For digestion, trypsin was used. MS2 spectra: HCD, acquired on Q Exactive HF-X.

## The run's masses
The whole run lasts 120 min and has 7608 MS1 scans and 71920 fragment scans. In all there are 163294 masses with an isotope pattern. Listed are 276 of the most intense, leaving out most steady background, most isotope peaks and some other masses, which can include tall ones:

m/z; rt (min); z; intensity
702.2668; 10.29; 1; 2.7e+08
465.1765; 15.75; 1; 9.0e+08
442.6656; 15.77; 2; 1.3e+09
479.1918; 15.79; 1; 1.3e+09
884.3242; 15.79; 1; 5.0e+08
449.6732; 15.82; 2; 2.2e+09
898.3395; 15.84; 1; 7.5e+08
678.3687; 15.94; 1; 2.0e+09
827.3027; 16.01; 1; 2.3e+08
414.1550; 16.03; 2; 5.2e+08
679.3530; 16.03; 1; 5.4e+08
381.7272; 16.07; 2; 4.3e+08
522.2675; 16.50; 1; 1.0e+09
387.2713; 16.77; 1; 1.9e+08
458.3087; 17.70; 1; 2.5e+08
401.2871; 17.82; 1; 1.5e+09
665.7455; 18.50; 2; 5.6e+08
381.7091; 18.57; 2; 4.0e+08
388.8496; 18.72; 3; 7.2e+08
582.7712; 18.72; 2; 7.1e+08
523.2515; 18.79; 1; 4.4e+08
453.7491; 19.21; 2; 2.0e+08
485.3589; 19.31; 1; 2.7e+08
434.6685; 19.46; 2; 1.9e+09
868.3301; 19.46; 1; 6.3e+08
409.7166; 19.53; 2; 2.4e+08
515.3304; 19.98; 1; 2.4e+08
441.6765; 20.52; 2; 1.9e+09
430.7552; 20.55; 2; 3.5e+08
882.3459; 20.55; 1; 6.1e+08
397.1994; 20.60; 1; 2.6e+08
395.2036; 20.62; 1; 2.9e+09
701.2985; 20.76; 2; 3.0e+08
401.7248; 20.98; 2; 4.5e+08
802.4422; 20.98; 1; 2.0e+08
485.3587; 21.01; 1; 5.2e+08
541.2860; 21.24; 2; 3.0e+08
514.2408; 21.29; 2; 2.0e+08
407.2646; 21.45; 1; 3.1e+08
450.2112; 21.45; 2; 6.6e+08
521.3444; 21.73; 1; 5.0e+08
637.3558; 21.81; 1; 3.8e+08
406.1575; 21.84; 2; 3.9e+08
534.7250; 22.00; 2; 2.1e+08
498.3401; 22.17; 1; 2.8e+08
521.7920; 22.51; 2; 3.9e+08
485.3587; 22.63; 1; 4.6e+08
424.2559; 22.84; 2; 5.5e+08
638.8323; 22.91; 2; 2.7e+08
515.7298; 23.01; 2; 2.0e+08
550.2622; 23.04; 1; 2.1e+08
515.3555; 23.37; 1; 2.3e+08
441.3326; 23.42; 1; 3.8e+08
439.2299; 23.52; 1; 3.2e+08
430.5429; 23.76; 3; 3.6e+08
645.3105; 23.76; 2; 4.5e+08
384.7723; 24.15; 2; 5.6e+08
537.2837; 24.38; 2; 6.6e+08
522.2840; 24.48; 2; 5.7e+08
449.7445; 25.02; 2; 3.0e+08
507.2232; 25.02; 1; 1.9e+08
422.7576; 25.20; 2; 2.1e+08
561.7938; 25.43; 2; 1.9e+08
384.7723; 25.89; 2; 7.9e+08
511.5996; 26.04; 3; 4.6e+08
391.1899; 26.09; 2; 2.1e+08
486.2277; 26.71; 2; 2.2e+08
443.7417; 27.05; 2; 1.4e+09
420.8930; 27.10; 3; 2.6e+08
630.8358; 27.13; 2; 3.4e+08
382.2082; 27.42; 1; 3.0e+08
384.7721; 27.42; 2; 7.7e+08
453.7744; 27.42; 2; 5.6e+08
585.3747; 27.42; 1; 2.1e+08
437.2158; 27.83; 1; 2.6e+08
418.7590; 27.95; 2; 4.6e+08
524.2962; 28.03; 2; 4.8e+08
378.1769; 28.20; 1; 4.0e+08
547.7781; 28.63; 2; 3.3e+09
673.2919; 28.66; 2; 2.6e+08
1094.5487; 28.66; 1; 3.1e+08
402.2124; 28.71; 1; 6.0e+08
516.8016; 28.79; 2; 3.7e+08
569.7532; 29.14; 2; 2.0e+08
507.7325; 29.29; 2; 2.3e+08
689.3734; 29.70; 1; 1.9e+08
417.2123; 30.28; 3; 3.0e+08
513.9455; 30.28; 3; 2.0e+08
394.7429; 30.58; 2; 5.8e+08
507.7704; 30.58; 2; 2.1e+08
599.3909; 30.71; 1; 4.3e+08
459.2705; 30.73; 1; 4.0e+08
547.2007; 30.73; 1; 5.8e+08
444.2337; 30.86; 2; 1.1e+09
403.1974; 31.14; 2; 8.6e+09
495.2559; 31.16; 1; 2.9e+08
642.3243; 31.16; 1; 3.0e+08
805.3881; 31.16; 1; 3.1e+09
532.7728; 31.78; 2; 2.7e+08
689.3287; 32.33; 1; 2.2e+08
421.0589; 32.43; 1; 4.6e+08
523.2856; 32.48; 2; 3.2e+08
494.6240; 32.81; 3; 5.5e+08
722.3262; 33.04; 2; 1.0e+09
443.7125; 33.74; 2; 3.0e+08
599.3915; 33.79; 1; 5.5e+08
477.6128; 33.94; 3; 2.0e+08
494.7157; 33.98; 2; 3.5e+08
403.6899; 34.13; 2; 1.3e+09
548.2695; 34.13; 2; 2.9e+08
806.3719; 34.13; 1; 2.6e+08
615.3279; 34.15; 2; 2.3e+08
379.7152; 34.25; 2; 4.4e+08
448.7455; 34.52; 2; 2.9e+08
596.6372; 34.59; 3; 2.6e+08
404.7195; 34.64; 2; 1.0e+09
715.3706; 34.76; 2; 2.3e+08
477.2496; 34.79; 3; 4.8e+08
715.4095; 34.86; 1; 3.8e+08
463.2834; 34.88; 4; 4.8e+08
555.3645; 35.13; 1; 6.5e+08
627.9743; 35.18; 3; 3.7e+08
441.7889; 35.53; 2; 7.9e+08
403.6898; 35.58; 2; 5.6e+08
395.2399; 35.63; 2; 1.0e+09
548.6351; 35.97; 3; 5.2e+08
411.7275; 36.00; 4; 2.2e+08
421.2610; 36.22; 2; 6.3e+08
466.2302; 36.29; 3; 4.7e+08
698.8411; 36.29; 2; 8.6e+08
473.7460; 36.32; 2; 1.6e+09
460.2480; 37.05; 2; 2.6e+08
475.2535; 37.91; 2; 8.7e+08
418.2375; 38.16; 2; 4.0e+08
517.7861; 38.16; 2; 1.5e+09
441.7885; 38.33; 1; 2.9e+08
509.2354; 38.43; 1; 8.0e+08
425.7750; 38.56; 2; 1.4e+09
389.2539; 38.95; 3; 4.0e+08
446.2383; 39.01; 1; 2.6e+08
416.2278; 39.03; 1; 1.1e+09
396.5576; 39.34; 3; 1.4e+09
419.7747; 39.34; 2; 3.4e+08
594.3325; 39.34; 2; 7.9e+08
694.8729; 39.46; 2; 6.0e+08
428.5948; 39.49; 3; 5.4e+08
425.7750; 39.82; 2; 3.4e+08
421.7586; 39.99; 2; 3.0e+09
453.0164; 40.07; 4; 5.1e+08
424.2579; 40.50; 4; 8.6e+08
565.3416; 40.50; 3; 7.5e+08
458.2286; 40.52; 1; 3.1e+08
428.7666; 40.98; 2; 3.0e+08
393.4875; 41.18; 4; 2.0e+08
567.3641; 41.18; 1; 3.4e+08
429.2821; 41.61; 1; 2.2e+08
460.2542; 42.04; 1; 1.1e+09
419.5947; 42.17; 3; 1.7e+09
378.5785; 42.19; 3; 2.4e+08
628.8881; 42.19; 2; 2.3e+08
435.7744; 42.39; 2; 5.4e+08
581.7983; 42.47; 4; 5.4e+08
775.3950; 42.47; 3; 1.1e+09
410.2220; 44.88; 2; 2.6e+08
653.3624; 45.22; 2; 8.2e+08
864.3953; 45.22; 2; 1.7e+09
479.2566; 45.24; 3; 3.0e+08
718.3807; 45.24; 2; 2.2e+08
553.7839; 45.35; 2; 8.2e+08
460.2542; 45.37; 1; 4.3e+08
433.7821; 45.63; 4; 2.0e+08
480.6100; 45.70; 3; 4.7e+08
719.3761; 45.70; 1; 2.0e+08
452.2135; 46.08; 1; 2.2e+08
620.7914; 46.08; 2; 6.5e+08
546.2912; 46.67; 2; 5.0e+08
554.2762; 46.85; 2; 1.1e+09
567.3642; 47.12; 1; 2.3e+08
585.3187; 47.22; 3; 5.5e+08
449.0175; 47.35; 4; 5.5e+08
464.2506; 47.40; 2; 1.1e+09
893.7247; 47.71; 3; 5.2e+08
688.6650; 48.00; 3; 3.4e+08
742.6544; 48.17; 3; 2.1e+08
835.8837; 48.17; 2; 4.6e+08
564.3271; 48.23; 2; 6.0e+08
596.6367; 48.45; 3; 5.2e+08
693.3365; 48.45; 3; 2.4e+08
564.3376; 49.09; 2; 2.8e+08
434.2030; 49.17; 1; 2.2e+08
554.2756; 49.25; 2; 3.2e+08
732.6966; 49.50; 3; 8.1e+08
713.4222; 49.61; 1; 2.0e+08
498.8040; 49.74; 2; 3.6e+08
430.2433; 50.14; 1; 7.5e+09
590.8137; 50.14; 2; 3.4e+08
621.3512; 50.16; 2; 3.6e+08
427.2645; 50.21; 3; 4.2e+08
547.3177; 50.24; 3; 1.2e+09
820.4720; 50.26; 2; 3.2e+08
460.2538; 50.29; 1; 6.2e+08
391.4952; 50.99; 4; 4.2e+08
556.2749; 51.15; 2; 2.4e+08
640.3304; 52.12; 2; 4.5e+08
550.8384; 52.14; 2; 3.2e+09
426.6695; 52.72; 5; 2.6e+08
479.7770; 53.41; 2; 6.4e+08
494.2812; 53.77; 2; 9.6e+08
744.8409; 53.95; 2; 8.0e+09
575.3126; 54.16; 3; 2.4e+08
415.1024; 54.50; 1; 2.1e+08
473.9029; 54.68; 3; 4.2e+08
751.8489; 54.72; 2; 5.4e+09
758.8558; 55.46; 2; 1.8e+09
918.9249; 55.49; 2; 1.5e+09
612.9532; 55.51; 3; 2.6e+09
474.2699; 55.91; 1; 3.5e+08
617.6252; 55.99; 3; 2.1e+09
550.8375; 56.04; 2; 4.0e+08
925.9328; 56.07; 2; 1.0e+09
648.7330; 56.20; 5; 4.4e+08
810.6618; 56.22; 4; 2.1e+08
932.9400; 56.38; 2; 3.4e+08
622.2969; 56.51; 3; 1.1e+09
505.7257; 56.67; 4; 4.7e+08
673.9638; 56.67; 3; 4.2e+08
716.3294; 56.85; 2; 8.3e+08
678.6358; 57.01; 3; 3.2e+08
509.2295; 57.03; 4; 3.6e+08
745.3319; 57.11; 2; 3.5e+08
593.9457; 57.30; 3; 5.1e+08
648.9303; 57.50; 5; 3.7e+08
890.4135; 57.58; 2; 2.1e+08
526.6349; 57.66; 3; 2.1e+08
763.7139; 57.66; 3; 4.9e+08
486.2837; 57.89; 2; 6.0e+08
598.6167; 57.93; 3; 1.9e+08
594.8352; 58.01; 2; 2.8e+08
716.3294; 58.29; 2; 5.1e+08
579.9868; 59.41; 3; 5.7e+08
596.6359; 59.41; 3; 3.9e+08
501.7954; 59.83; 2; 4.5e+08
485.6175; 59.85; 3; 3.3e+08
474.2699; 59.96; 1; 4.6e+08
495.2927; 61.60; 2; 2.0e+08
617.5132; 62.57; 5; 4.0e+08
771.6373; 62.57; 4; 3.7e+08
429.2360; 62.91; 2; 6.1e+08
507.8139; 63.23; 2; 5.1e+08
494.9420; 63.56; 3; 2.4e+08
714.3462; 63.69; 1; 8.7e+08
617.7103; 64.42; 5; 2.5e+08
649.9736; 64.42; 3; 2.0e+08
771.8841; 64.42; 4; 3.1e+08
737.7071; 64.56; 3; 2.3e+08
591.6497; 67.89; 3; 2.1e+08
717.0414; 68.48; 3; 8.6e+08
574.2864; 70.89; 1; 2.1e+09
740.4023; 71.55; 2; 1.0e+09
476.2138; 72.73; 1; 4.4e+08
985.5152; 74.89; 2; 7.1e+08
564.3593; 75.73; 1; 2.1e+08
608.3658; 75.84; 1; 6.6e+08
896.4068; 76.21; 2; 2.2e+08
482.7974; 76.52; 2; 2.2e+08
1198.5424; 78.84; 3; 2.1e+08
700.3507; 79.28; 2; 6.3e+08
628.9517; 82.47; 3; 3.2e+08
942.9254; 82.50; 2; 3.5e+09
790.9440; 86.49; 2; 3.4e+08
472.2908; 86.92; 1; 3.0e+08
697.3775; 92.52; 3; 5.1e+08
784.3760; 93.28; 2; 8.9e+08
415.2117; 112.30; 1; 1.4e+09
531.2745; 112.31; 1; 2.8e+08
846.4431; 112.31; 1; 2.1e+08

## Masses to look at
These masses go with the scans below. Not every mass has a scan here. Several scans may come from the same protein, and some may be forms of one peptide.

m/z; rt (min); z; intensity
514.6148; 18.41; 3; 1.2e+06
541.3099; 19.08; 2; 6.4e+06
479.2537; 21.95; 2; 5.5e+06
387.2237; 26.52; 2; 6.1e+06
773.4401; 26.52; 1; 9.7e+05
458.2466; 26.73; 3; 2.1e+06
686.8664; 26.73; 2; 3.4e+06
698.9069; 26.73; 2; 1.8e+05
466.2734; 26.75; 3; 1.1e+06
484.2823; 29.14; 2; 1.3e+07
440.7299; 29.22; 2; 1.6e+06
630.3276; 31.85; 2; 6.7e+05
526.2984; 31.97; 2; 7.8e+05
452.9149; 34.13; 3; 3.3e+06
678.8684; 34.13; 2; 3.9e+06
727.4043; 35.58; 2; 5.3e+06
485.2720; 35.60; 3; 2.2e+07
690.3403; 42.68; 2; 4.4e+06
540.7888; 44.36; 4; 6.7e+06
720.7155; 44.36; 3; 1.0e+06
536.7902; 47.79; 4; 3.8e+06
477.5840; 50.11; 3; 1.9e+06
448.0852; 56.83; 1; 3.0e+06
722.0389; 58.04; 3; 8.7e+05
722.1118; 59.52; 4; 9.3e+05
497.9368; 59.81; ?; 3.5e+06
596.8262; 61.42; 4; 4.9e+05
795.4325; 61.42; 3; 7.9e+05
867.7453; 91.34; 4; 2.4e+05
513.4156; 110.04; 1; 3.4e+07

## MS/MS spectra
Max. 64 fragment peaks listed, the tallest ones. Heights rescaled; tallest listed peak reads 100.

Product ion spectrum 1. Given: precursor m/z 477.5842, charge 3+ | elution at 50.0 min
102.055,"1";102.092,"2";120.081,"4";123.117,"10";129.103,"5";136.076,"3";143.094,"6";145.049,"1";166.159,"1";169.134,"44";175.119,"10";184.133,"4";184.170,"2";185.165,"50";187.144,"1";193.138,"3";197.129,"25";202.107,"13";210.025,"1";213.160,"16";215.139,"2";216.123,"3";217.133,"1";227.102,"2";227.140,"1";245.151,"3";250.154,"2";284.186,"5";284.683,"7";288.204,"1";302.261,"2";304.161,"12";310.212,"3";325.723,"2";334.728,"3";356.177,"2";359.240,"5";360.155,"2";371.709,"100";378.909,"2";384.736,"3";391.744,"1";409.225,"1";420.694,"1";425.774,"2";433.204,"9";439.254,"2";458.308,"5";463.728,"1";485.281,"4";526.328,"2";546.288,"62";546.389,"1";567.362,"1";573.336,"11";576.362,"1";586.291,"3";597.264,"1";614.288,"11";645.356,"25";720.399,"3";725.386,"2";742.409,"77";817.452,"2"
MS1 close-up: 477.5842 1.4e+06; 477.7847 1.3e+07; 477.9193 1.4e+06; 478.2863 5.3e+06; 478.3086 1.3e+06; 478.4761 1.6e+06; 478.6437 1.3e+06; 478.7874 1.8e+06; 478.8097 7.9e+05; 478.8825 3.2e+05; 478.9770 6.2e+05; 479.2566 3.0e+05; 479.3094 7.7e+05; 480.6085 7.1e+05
Best candidate: VRDNEPFDVALR, 90%
Annotated peaks:
y1 175.12
y2 288.20
y3 359.24
y4 458.31
y5 573.34
y6 720.40
y7 817.45
y7++ 409.23
b5 614.29
b6++ 356.18
b5-NH3 597.26
a5 586.29
imm. E 102.06
imm. F 120.08

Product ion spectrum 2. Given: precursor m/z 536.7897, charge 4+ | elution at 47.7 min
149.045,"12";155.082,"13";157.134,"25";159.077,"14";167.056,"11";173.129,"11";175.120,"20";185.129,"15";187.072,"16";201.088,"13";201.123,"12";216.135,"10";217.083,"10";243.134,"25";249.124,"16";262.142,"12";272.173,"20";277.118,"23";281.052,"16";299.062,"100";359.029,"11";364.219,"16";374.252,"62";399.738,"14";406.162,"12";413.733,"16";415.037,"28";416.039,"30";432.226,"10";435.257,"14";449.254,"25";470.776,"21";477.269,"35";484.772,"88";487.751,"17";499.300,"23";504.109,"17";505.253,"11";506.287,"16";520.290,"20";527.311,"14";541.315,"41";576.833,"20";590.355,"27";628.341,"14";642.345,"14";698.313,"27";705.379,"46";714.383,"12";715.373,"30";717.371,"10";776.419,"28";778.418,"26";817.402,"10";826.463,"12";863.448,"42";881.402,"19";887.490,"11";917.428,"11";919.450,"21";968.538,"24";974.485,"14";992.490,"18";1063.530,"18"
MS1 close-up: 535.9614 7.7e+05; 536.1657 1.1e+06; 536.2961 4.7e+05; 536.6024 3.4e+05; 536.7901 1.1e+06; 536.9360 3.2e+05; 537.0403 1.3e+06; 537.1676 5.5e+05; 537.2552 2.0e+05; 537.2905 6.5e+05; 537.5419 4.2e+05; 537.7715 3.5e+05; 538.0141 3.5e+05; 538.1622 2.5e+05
Best candidate: MRKPELAAAIAQ(deam)SADLSKDK, 99%
Annotated peaks:
y2 262.14
y4 477.27
y5 590.36
y6 705.38
y7 776.42
y8 863.45
y8++ 432.23
y9 992.49
y10 1063.53
b5 642.35
b7 826.46
b7++ 413.73
b8++ 449.25
b9 968.54
b9++ 484.77
b10++ 541.32
b11++ 576.83
b18+++ 628.34
y9-H2O 974.49

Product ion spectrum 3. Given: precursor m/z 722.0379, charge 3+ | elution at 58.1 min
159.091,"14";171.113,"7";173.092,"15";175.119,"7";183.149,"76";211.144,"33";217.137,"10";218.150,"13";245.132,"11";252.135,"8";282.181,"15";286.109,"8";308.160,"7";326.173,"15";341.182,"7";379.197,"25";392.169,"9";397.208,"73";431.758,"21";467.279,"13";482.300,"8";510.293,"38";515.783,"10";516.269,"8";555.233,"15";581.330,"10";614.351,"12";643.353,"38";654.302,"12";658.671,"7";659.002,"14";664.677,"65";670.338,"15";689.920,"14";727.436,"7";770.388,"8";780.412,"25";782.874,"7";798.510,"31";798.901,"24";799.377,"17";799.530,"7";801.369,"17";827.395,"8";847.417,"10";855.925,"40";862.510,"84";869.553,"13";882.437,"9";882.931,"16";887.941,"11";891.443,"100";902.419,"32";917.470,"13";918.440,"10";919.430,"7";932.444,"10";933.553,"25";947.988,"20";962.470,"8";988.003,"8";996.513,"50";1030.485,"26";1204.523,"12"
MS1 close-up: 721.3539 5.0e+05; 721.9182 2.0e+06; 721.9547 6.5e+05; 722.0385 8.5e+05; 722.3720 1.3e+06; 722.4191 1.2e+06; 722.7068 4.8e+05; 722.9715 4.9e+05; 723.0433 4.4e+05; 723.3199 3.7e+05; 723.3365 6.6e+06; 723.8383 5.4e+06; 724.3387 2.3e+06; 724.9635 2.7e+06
Best candidate: ATPIANGSLGHDIHHPRGDAK, 99%
Annotated peaks:
y2 218.15
y6 643.35
y7 780.41
y8 917.47
y9++ 515.78
y12++ 670.34
y14++ 770.39
y15++ 798.90
y16++ 855.93
y17++ 891.44
y18++ 947.99
y19++ 996.51
y19+++ 664.68
b2 173.09
y16-NH3++ 847.42
y17-H2O++ 882.44
y17-NH3++ 882.93
y19-NH3++ 988.00
b3-H2O 252.14
int PIA 282.18

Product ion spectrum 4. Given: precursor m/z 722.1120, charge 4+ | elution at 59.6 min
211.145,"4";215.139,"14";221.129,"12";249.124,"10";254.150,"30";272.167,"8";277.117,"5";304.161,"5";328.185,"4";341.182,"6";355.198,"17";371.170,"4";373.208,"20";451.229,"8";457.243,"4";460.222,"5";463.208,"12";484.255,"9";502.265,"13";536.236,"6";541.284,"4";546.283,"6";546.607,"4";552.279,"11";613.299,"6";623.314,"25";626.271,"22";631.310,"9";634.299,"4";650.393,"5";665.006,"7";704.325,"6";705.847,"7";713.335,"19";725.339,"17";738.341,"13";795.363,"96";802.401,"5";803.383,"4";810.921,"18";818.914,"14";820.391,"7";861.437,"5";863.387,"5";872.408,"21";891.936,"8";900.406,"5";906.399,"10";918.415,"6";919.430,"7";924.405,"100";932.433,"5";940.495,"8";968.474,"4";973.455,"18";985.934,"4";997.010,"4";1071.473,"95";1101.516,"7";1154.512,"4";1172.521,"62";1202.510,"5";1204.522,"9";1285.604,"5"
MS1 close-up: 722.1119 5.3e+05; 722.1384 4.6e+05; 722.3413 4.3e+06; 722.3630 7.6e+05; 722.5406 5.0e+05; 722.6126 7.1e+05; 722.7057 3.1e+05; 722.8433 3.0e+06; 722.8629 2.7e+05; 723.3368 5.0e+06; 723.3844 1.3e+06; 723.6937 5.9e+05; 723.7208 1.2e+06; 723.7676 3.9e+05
Best candidate: PAGVFYQGWSATPIANGSLGHDIHHPR, 90%
Annotated peaks:
y2 272.17
y4 546.28
y8 968.47
y9++ 541.28
y11++ 613.30
y13++ 705.85
y15++ 810.92
y16++ 861.44
y18++ 940.50
b8 820.39
b8-H2O 802.40
b8-NH3 803.38

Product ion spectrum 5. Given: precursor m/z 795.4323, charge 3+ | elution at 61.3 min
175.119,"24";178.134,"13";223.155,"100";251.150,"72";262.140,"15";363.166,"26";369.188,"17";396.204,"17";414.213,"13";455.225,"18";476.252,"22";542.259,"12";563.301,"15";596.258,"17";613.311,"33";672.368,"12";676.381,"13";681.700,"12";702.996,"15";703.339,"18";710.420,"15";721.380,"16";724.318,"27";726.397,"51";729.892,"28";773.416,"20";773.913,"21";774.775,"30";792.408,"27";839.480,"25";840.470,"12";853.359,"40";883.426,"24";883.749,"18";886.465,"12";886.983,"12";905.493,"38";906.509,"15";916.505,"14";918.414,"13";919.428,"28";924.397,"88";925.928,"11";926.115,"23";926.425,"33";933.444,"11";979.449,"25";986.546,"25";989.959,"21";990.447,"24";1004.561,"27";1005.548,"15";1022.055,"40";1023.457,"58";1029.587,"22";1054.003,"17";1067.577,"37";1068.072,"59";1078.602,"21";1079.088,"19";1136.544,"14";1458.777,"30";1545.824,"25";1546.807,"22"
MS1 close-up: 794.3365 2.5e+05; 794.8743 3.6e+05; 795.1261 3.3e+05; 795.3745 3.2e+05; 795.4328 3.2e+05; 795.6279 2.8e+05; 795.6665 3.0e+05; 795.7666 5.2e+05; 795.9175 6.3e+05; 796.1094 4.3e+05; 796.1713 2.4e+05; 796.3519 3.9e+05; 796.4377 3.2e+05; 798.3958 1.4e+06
Best candidate: HIYAQIISPDGGKVLASASTLDK, 99%
Annotated peaks:
y2 262.14
y5 563.30
y7 721.38
y8 792.41
y9 905.49
y10 1004.56
y15 1458.78
y15++ 729.89
y16 1545.82
y16++ 773.42
y21++ 1067.58
b2 251.15
b3 414.21
b5 613.31
b6 726.40
b7 839.48
b20++ 1005.55
y10-H2O 986.55
y14-H2O++ 672.37
b3-H2O 396.20
a2 223.16
int YAQ 363.17
int PDGGK 455.23
int IYAQ 476.25
y16++ M+1 773.91
y21++ M+1 1068.07
Another precursor seems to contribute: GIYGNRIAALKGAVDKGDTAAIVAEQNC(cam)FR (4+), giving y1 175.12, y4 596.26, y5 724.32, y6 853.36, b9 916.51, y7 924.40, b10 1029.59

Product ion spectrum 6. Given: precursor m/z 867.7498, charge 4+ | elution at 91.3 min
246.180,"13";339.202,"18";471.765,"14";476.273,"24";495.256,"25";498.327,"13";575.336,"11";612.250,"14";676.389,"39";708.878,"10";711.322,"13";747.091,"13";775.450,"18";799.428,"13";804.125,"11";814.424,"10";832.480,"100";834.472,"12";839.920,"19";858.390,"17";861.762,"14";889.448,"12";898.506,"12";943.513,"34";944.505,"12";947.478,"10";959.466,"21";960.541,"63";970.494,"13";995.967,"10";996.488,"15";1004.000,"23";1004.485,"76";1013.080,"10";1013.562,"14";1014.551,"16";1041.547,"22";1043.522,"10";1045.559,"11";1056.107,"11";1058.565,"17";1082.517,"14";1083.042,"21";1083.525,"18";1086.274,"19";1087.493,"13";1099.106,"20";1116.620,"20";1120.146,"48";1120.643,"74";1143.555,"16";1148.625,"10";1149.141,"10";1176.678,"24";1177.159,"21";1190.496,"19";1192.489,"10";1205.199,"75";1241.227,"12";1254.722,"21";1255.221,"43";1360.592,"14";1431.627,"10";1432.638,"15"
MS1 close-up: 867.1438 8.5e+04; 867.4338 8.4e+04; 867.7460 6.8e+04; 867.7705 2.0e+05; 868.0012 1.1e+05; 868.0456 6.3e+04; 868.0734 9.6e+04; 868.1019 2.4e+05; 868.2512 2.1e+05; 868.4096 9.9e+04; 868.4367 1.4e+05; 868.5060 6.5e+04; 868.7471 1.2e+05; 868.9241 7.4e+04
Best candidate: LVTAIIKPFKLDDVREALSEIGVQGVTVTEVK, 90%
Annotated peaks:
y2 246.18
y4 476.27
y5 575.34
y6 676.39
y7 775.45
y8 832.48
y9 960.54
y11 1116.62
b5 498.33
b20++ 1120.15
b20+++ 747.09
b21++ 1176.68
b22++ 1205.20
b23++ 1254.72
b25+++ 898.51
y9-NH3 943.51
y9-H2O++ 471.77
b20++ M+1 1120.64
b23++ M+1 1255.22

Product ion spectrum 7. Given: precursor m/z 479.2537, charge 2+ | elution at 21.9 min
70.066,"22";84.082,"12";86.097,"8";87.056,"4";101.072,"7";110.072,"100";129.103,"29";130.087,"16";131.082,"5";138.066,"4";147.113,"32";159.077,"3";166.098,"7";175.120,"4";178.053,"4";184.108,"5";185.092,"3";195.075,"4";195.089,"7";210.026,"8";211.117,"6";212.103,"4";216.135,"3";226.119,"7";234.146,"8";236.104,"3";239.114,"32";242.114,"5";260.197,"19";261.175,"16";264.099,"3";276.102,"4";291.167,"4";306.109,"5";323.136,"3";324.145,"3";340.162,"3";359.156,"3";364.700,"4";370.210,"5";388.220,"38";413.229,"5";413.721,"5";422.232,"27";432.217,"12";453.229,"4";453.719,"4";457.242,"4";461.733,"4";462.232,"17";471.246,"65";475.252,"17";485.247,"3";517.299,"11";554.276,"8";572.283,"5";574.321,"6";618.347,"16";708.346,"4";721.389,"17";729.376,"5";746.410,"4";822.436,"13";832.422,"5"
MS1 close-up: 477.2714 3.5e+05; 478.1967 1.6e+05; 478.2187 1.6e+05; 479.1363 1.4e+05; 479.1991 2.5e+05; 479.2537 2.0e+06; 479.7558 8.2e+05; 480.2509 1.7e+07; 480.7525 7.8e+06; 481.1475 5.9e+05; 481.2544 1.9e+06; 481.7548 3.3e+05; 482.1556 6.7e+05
Best candidate: NPQTGAEIK, 99%
Annotated peaks:
y1 147.11
y2 260.20
y5 517.30
y6 618.35
y7 746.41
y8++ 422.23
b2 212.10
b3 340.16
y1-H2O 129.10
y1-NH3 130.09
y7-NH3 729.38
y7-H2O++ 364.70
y8-H2O++ 413.23
y8-NH3++ 413.72
b2-NH3 195.08
b3-NH3 323.14
a1 87.06
a2 184.11
int TGAE 359.16
imm. P 70.07
imm. K-NH3 84.08
imm. L/I 86.10
imm. Q 101.07
Another precursor seems to contribute: HTFVSPGSK (2+), giving y2 234.15, b2 239.11, y3 291.17, y4 388.22, y5 475.25, b5 572.28, y6 574.32, y7 721.39, y8 822.44

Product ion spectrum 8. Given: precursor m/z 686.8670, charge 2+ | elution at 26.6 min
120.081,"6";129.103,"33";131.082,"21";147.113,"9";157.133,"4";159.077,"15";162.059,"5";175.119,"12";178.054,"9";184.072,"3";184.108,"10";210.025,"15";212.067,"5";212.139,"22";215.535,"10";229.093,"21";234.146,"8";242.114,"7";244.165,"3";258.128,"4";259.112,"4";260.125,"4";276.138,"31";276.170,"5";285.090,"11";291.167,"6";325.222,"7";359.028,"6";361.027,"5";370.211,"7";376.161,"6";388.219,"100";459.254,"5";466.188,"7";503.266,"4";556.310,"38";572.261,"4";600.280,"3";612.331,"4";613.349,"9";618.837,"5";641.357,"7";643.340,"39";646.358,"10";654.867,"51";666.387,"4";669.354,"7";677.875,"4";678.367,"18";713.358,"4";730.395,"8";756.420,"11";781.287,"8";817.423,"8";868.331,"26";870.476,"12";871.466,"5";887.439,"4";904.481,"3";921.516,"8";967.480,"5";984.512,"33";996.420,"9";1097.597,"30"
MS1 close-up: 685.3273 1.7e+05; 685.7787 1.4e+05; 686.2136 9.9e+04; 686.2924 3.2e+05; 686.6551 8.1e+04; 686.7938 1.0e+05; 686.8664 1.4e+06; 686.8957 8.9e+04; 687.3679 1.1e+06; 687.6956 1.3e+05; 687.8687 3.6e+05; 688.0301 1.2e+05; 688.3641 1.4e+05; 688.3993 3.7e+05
Best candidate: M(ox)KLNNLSPAPGSK, 99%
Annotated peaks:
y1 147.11
y2 234.15
y3 291.17
y4 388.22
y5 459.25
y6 556.31
y7 643.34
y8 756.42
y9 870.48
y10 984.51
y11 1097.60
y12++ 613.35
b2 276.14
b4 503.27
b6 730.40
b7 817.42
y1-H2O 129.10
y4-H2O 370.21
y10-NH3 967.48
b2-CH4SO 212.14
b2-H2O 258.13
b2-NH3 259.11
b3-CH4SO 325.22
b5-NH3 600.28
b6-NH3 713.36
b9-CH4SO 921.52
precursor-CH4SO++ 654.87
int NN 229.09
int PGS 242.11

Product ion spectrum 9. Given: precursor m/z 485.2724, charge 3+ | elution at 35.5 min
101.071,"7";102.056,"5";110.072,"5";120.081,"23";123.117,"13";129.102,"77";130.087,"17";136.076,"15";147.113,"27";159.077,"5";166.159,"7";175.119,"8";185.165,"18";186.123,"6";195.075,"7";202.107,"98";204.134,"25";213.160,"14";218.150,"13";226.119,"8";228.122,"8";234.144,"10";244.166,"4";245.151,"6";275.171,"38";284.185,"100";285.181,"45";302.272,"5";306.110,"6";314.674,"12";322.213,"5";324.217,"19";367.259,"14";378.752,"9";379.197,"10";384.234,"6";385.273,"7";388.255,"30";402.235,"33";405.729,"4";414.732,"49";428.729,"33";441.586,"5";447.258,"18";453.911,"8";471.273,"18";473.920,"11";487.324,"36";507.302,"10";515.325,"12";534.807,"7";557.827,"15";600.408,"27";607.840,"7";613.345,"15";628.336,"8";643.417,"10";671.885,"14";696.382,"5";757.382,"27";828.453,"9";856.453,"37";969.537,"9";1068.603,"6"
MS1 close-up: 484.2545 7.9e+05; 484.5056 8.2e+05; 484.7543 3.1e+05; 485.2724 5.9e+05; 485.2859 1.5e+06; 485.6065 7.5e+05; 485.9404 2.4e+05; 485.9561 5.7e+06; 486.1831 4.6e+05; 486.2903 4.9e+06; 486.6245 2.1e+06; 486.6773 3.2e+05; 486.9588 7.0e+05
Best candidate: NPQTGAEIKIPASK, 90%
Annotated peaks:
y1 147.11
y2 234.14
y4 402.24
y5 515.33
y6 643.42
y6++ 322.21
y7++ 378.75
y10++ 507.30
y11++ 557.83
y13+++ 447.26
y1-H2O 129.10
y1-NH3 130.09
y12-NH3++ 613.35
b2-NH3 195.08
imm. Q 101.07
imm. E 102.06
Another precursor seems to contribute: IKRDDEVIVIAGK (3+), giving y2 204.13, y3 275.17, y4 388.26, y5 487.32, y6 600.41, b6 757.38, b7 856.45, b8 969.54, b9 1068.60

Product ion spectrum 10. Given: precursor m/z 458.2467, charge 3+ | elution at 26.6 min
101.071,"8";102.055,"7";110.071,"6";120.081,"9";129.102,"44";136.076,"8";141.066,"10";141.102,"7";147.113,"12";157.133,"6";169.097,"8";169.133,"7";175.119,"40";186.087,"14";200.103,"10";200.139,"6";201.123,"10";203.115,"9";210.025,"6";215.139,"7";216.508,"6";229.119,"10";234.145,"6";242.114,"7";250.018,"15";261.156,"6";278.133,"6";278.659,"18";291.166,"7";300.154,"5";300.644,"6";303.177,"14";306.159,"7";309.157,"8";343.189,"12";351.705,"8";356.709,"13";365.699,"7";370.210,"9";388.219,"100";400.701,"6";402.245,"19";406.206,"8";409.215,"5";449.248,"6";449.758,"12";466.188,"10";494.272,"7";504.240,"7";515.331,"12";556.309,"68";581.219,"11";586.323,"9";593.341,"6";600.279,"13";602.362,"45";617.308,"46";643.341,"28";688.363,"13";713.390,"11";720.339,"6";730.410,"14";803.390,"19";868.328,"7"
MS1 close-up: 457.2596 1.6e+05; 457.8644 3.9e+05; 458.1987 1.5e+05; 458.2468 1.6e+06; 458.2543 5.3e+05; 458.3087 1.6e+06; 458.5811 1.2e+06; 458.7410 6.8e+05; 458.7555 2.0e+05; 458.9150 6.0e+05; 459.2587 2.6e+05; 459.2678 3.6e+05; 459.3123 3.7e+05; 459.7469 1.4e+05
The same neutral mass as scan 8, at another charge and at about the same time. Recurring here: scan 8's y1, y2, y3, y4, y6 and y7.
Best candidate: M(ox)KLNNLSPAPGSK, 99%
Annotated peaks:
y1 147.11
y2 234.15
y3 291.17
y4 388.22
y6 556.31
y6++ 278.66
y7 643.34
b5 617.31
b5++ 309.16
b6++ 365.70
b7++ 409.22
y1-H2O 129.10
y4-H2O 370.21
b5-NH3 600.28
b5-H2O++ 300.15
b5-NH3++ 300.64
b7-NH3++ 400.70
int PGS 242.11

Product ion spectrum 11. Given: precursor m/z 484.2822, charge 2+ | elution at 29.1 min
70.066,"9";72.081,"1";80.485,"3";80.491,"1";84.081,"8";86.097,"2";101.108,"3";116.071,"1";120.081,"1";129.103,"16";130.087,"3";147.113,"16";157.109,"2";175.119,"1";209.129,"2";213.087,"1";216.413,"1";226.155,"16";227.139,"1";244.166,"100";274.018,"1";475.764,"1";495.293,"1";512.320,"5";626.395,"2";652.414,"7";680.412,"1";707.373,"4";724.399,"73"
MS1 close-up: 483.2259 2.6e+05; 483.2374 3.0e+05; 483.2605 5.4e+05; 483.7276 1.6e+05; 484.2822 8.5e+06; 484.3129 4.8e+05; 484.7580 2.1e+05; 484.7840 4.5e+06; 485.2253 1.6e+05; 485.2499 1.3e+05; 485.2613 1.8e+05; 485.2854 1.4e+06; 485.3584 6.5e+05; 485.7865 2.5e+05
Best candidate: REIIPDPK, 45%; or REILPDPK, 45%
The I/L forms fit the peaks equally well.
Annotated peaks for the first candidate:
y1 147.11
y2 244.17
b4 512.32
b6 724.40
y1-H2O 129.10
y1-NH3 130.09
y2-H2O 226.16
y2-NH3 227.14
b4-NH3 495.29
b6-NH3 707.37
precursor-NH3++ 475.76
int PD 213.09
imm. P 70.07
imm. K-NH3 84.08
imm. L/I 86.10
imm. K 101.11

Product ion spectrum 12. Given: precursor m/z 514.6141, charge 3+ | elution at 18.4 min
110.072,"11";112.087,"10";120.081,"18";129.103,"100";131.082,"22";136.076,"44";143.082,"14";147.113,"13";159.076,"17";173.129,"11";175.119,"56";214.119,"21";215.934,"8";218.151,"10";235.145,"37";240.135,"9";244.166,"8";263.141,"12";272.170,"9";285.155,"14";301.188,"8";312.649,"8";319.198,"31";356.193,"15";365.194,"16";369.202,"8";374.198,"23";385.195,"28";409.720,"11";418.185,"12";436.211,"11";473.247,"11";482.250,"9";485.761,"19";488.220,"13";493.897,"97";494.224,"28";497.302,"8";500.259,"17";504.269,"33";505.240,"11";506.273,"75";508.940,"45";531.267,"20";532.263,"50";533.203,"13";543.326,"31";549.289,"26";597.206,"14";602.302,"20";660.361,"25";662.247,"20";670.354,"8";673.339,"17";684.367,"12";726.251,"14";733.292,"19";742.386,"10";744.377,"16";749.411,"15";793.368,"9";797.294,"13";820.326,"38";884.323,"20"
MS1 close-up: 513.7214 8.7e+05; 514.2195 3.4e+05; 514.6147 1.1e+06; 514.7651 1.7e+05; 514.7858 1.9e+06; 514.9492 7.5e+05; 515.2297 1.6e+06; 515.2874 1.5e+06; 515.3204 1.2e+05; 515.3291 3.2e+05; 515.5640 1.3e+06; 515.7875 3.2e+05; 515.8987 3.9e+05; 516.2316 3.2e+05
Best candidate: RREHYEKPTAVR, 45%; or KTAGRAAAAAAAGGGAGGR, 30%
The fragments do not clearly separate these candidates.
Annotated peaks for the first candidate:
y1 175.12
y5 543.33
y5++ 272.17
b5 742.39
b6++ 436.21
b7++ 500.26
b11++ 684.37
precursor-NH3+++ 508.94
imm. H 110.07
imm. R-NH3 112.09
imm. Y 136.08

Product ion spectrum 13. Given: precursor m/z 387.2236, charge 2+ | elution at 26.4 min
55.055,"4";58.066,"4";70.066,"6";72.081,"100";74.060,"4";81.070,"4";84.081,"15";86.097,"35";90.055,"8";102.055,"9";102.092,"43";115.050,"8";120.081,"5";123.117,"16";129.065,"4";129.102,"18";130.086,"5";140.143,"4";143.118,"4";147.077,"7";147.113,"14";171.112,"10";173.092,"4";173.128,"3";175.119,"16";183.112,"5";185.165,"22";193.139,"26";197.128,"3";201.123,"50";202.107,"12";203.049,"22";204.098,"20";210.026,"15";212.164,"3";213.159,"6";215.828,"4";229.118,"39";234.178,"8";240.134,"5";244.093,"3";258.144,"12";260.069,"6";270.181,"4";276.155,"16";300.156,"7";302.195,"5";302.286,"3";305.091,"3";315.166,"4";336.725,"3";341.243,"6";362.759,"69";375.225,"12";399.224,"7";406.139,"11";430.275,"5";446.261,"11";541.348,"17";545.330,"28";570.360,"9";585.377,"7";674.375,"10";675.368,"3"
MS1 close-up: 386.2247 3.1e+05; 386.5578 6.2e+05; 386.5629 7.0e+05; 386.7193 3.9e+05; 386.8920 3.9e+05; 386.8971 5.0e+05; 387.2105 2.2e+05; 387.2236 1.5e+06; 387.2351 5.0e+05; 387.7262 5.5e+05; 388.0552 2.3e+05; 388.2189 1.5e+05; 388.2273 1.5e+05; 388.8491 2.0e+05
Best candidate: VEVAVEK, 99%
Annotated peaks:
y1 147.11
y2 276.16
y3 375.23
y4 446.26
y5 545.33
y6 674.38
b2 229.12
b4 399.22
y1-H2O 129.10
y1-NH3 130.09
y2-H2O 258.14
a2 201.12
int VAV 270.18
int EVA 300.16
imm. V 72.08
imm. K-NH3 84.08
imm. E 102.06

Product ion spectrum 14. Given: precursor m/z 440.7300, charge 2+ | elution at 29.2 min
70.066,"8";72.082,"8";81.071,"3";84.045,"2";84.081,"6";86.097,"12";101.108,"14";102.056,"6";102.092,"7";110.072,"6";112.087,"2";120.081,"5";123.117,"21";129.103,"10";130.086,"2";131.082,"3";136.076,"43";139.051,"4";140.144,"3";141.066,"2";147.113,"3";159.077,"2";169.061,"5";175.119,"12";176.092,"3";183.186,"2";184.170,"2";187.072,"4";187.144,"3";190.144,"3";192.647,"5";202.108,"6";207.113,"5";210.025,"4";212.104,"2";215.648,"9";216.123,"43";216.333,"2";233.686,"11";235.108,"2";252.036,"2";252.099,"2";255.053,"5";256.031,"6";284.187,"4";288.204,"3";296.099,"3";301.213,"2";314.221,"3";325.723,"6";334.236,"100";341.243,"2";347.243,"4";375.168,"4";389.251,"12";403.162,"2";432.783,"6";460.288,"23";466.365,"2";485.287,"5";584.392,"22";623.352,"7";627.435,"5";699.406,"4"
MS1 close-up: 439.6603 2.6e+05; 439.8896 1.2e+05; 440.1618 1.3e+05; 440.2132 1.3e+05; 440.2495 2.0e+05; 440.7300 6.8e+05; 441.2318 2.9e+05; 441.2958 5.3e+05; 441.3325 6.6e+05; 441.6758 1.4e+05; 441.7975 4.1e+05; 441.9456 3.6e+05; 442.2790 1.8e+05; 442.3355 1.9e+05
Best candidate: EGAYATIR, 99%
Annotated peaks:
y1 175.12
y2 288.20
y3 389.25
y4 460.29
y5 623.35
b2 187.07
b2-H2O 169.06
b4-H2O 403.16
a1 102.06
a2 159.08
imm. E-H2O 84.05
imm. L/I 86.10
imm. R-NH3 112.09
imm. Y 136.08

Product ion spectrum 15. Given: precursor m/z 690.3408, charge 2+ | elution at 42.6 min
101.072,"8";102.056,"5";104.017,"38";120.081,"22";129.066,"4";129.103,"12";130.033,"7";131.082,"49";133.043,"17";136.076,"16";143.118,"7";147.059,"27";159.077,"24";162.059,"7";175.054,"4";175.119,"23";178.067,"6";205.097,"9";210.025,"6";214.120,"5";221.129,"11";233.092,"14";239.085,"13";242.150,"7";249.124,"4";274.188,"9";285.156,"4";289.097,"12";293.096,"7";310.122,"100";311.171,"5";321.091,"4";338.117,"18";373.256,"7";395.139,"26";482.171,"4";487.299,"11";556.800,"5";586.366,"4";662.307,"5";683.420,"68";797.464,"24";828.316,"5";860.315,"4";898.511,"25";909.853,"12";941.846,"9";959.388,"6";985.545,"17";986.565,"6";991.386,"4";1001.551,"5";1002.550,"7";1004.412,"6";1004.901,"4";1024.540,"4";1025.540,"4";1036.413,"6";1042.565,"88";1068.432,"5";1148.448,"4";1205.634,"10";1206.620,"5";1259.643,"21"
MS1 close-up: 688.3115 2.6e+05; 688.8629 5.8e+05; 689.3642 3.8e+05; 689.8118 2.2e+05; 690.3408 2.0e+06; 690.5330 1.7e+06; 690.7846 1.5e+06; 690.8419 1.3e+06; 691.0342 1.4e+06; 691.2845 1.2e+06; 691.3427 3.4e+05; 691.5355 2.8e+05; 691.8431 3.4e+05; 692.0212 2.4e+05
Best candidate: C(pam)YGSTNPVNVVR, 90%
Annotated peaks:
y1 175.12
y2 274.19
y3 373.26
y4 487.30
y5 586.37
y6 683.42
y7 797.46
y8 898.51
y9 985.55
y10 1042.57
y11 1205.63
b2 338.12
b3 395.14
b4 482.17
y10-NH3 1025.54
a1 147.06
a2 310.12
int VN 214.12
int NPV 311.17
imm. Y 136.08

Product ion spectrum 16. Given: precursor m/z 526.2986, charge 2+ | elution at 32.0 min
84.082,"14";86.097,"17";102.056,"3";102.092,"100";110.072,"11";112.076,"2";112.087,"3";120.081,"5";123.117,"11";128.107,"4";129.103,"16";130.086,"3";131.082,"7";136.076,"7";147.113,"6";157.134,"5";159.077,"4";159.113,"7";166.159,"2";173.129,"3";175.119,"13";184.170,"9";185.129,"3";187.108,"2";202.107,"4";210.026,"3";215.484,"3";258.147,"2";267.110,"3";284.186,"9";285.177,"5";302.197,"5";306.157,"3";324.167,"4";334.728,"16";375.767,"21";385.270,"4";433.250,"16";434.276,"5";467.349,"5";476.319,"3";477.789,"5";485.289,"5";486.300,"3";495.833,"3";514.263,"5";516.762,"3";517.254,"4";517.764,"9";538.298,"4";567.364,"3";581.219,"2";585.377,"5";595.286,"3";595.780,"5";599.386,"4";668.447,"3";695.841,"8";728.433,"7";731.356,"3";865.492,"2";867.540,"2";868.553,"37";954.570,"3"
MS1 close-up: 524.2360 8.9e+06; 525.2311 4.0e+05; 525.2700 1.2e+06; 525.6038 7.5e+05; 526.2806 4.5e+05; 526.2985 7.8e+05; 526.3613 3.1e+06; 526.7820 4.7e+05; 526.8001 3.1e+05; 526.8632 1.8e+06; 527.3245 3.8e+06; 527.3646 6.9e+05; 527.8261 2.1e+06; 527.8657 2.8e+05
Best candidate: SVHELLTPR, 99%
Annotated peaks:
y1 175.12
y4 486.30
y5 599.39
y6 728.43
y7 865.49
y7++ 433.25
b2 187.11
b3 324.17
b3-H2O 306.16
a2 159.11
imm. L/I 86.10
imm. E 102.06
imm. H 110.07
imm. R-NH3 112.09

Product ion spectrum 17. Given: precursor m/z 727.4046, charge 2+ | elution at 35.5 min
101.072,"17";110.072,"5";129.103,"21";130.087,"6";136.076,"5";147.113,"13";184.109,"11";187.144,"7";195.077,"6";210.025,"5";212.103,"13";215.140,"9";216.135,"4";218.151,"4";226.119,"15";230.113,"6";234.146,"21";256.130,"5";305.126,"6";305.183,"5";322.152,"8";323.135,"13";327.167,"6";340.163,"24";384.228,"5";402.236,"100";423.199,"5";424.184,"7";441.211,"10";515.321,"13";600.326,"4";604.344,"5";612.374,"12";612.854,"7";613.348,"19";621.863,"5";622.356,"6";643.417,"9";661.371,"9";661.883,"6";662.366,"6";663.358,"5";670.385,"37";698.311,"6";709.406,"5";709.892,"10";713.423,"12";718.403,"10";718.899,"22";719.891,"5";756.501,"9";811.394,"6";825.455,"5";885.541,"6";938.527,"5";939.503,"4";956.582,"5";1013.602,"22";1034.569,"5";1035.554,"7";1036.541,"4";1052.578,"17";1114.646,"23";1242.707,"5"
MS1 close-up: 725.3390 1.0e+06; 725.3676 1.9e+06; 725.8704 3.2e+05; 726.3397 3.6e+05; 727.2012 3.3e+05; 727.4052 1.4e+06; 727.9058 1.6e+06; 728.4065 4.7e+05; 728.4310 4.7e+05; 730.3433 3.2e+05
Same neutral mass as scan 9, in a different charge state and at about the same time. The peaks in common include that scan's y1, y2, y4, y5 and y6.
Best candidate: NPQTGAEIKIPASK, 99%
Annotated peaks:
y1 147.11
y2 234.15
y3 305.18
y4 402.24
y5 515.32
y6 643.42
y7 756.50
y8 885.54
y9 956.58
y10 1013.60
y11 1114.65
y12 1242.71
y12++ 621.86
y13++ 670.39
b2 212.10
b3 340.16
b4 441.21
b7 698.31
b8 811.39
b10 1052.58
y1-H2O 129.10
y1-NH3 130.09
y2-H2O 216.14
y4-H2O 384.23
y12-H2O++ 612.85
y12-NH3++ 613.35
b2-NH3 195.08
b3-H2O 322.15
b3-NH3 323.14
b4-H2O 423.20
b4-NH3 424.18
b10-H2O 1034.57
b10-NH3 1035.55
a2 184.11
precursor-H2O++ 718.40
precursor-NH3++ 718.90
int PQ 226.12
int QT 230.11
int PAS 256.13
int PQT 327.17
imm. Q 101.07

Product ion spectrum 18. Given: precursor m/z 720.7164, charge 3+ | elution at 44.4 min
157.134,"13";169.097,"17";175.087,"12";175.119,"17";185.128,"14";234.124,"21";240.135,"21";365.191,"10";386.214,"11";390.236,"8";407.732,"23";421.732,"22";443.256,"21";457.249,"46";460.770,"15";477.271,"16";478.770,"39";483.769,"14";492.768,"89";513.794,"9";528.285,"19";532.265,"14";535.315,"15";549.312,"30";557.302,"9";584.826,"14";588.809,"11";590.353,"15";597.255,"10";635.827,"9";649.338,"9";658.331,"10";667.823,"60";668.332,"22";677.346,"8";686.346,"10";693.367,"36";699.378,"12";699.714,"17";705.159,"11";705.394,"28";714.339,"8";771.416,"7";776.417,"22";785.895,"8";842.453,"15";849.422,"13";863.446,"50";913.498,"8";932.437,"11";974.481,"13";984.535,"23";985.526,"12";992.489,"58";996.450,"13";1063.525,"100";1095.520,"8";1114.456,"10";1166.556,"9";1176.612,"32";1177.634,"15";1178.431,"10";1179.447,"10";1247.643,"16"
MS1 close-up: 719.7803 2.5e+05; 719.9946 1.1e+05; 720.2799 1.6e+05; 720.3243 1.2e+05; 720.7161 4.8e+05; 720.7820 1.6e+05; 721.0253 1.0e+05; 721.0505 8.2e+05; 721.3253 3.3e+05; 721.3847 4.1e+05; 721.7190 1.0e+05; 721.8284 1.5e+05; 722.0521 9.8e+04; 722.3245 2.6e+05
Relative to scan 2, the neutral mass is about 16.00 Da heavier. Recurring here: scan 2's y4, y5, y7, y8, y9 and y10. Shifted by that mass, divided by the ion's charge: scan 2's b5 to 658.33, b7 to 842.45, b7++ to 421.73, b8++ to 457.25, b9 to 984.54.
Best candidate: M(ox)RKPELAAAIAQ(deam)SADLSKDK, 99%
Annotated peaks:
y3 390.24
y4 477.27
y5 590.35
y7 776.42
y8 863.45
y9 992.49
y10 1063.53
y10++ 532.27
y11 1176.61
y11++ 588.81
y12 1247.64
b5 658.33
b6 771.42
b6++ 386.21
b7 842.45
b7++ 421.73
b8 913.50
b8++ 457.25
b9 984.54
b9++ 492.77
b10++ 549.31
b11++ 584.83
b12++ 649.34
b15++ 785.90
y9-H2O 974.48
y14-H2O++ 686.35
b9-H2O++ 483.77
precursor-CH4SO+++ 699.38
int LA-CO 157.13
int LA 185.13
precursor-CH4SO+++ M+1 699.71

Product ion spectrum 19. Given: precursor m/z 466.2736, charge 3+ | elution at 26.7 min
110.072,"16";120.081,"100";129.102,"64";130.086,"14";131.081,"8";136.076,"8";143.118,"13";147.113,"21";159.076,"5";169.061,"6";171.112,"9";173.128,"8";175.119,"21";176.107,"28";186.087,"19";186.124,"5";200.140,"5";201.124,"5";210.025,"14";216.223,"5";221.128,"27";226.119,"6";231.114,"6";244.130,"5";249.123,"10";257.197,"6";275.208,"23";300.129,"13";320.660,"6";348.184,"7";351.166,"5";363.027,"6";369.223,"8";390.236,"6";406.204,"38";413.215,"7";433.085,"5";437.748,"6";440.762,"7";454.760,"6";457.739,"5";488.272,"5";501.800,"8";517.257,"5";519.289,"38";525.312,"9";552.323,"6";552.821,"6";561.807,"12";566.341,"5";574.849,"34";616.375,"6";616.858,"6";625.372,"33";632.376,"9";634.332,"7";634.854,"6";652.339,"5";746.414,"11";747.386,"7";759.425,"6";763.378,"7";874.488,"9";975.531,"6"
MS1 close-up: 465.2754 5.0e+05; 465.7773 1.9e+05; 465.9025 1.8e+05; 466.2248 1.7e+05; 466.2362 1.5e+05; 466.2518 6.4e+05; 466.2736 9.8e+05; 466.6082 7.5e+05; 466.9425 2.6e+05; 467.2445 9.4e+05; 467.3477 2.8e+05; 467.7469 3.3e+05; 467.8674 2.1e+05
Best candidate: FTVLRGPHVDKK, 99%
Annotated peaks:
y1 147.11
y2 275.21
y3 390.24
y9++ 525.31
y10++ 574.85
y11++ 625.37
b2 249.12
b8++ 454.76
b10++ 561.81
y1-H2O 129.10
y1-NH3 130.09
y2-H2O 257.20
y10-NH3++ 566.34
b2-H2O 231.11
a2 221.13
int TV-CO 173.13
int TV 201.12
int DK 244.13
imm. H 110.07
imm. F 120.08
Another precursor seems to contribute: ANNLIGSSR (2+), giving y1 175.12, b2 186.09, b3 300.13, y4 406.20, b4 413.22, y5 519.29, y6 632.38, y7 746.41

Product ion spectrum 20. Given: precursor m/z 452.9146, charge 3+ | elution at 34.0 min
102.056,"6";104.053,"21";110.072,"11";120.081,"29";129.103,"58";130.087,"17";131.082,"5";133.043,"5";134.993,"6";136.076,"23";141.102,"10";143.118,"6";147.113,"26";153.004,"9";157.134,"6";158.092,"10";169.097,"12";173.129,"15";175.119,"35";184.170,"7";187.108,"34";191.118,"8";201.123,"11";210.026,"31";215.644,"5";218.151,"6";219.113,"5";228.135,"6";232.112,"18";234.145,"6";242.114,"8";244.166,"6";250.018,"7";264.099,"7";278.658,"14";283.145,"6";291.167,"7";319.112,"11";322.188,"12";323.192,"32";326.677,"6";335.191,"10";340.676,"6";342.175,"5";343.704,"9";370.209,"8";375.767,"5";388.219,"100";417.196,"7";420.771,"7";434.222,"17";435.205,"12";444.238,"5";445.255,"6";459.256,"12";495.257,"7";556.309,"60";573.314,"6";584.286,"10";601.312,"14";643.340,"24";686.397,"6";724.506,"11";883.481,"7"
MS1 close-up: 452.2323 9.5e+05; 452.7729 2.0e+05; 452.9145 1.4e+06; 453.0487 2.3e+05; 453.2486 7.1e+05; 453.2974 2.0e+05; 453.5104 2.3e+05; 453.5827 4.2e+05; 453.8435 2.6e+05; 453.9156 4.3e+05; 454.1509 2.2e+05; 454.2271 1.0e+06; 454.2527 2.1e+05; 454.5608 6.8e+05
Compared with scan 10, this peptide measures about 16.00 Da lighter. Shared peaks include scan 10's y1, y2, y3, y4, y6, y6++ and y7. Moved by the same mass: scan 10's b5 to 601.31.
Best candidate: MKLNNLSPAPGSK, 99%
Annotated peaks:
y1 147.11
y2 234.15
y3 291.17
y4 388.22
y5 459.26
y6 556.31
y6++ 278.66
y7 643.34
b5 601.31
y1-H2O 129.10
y1-NH3 130.09
y4-H2O 370.21
b5-NH3 584.29
int PGS 242.11
int LNN 342.18
imm. M 104.05

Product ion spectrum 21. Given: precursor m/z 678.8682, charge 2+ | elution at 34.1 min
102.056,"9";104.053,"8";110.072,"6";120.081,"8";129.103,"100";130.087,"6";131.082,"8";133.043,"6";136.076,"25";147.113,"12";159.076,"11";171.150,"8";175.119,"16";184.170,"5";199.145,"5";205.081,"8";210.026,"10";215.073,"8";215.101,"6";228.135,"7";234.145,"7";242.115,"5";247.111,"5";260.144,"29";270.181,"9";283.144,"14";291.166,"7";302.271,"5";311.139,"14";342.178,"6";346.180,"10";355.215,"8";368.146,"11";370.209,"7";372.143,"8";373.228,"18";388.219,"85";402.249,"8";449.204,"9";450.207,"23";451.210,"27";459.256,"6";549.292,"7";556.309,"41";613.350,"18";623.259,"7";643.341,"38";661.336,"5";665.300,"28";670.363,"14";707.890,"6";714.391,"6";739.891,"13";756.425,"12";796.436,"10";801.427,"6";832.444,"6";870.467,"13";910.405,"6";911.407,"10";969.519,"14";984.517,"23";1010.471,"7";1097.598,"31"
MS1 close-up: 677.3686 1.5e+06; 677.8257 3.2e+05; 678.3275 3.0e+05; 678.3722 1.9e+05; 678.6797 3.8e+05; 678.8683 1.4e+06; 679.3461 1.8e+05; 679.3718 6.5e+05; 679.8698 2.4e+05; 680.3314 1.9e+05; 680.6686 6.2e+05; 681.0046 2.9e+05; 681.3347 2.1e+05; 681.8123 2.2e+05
The same neutral mass as scan 20, in a different charge state and at about the same time. The peaks in common include that scan's y1, y2, y3, y4, y5, y6 and y7.
Best candidate: MKLNNLSPAPGSK, 99%
Annotated peaks:
y1 147.11
y2 234.15
y3 291.17
y4 388.22
y5 459.26
y6 556.31
y7 643.34
y8 756.43
y9 870.47
y10 984.52
y11 1097.60
y12++ 613.35
b2 260.14
b3 373.23
b6 714.39
b7 801.43
b9 969.52
y1-H2O 129.10
y1-NH3 130.09
y4-H2O 370.21
b3-H2O 355.22
precursor-NH3++ 670.36
int LN 228.14
int PGS 242.12
int LNN 342.18
imm. M 104.05

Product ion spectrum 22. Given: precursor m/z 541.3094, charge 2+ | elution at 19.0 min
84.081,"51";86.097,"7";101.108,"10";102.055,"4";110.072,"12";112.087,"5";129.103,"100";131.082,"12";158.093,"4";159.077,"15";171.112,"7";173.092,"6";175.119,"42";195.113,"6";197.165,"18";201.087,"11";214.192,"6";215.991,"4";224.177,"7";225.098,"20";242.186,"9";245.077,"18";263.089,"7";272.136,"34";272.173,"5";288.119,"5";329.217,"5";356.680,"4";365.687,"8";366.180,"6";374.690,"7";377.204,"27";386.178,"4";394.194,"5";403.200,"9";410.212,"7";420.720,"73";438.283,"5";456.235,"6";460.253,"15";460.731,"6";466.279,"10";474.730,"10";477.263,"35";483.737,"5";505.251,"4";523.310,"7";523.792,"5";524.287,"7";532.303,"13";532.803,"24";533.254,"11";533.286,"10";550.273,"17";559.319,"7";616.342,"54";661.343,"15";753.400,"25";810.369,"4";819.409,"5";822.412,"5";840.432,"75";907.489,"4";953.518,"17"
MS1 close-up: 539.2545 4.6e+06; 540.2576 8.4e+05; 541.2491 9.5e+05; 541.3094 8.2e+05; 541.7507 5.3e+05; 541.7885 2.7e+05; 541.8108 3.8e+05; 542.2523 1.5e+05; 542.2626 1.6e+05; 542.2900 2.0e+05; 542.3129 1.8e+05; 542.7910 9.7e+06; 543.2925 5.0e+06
Best candidate: KISHGVGVER, 99%
Annotated peaks:
y1 175.12
y4 460.25
y5 559.32
y6 616.34
y7 753.40
y7++ 377.20
y8 840.43
y8++ 420.72
y9 953.52
y9++ 477.26
b2 242.19
b3 329.22
b4 466.28
y1-NH3 158.09
b2-H2O 224.18
a1 101.11
a2 214.19
a4 438.28
precursor-H2O++ 532.30
int SH 225.10
imm. K-NH3 84.08
imm. L/I 86.10
imm. E 102.06
imm. H 110.07
imm. R-NH3 112.09

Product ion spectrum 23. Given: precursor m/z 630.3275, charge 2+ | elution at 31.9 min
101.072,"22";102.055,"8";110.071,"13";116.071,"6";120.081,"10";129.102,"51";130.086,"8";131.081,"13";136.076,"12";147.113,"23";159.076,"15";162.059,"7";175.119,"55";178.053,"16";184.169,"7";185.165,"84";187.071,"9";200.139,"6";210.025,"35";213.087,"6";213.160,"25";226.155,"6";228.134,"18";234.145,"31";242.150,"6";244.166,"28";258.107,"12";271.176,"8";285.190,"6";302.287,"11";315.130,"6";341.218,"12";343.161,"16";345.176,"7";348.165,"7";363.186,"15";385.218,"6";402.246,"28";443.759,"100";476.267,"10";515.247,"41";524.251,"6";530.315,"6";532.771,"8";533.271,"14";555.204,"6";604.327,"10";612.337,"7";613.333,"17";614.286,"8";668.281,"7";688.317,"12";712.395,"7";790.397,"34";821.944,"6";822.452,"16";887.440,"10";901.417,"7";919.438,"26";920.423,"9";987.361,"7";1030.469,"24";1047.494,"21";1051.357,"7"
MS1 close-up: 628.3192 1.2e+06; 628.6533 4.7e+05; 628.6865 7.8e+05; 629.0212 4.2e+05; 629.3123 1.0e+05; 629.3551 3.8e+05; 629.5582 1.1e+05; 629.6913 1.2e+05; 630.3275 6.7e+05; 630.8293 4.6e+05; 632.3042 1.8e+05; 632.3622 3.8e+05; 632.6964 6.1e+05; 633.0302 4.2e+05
Best candidate: LVQEGEQLESK, 99%
Annotated peaks:
y1 147.11
y2 234.15
y3 363.19
y4 476.27
y5 604.33
y7 790.40
y8 919.44
y9 1047.49
y9++ 524.25
b2 213.16
b3 341.22
y1-H2O 129.10
y1-NH3 130.09
y3-H2O 345.18
y8-H2O 901.42
y9-NH3 1030.47
y9-H2O++ 515.25
a2 185.17
int QEG 315.13
imm. Q 101.07
imm. E 102.06

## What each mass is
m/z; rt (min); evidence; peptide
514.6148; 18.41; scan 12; RREHYEKPTAVR (only a guess)
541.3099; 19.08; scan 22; KISHGVGVER
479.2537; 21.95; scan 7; NPQTGAEIK
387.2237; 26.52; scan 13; VEVAVEK
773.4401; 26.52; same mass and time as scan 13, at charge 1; VEVAVEK
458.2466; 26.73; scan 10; M(ox)KLNNLSPAPGSK
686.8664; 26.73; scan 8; M(ox)KLNNLSPAPGSK
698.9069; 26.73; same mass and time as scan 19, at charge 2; FTVLRGPHVDKK
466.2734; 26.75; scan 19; FTVLRGPHVDKK
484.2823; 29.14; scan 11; REIIPDPK (I or L uncertain)
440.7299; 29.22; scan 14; EGAYATIR
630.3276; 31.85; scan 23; LVQEGEQLESK
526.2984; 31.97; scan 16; SVHELLTPR
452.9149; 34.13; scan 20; MKLNNLSPAPGSK
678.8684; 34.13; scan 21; MKLNNLSPAPGSK
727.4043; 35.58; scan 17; NPQTGAEIKIPASK
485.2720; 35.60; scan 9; NPQTGAEIKIPASK
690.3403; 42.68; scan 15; C(pam)YGSTNPVNVVR
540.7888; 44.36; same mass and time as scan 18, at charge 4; M(ox)RKPELAAAIAQ(deam)SADLSKDK
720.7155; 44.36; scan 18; M(ox)RKPELAAAIAQ(deam)SADLSKDK
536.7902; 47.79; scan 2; MRKPELAAAIAQ(deam)SADLSKDK
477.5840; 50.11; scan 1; VRDNEPFDVALR
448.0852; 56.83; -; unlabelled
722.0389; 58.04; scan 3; ATPIANGSLGHDIHHPRGDAK
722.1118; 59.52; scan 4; PAGVFYQGWSATPIANGSLGHDIHHPR
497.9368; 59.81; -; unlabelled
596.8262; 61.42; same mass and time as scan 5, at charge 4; HIYAQIISPDGGKVLASASTLDK
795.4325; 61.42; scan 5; HIYAQIISPDGGKVLASASTLDK
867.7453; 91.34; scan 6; LVTAIIKPFKLDDVREALSEIGVQGVTVTEVK
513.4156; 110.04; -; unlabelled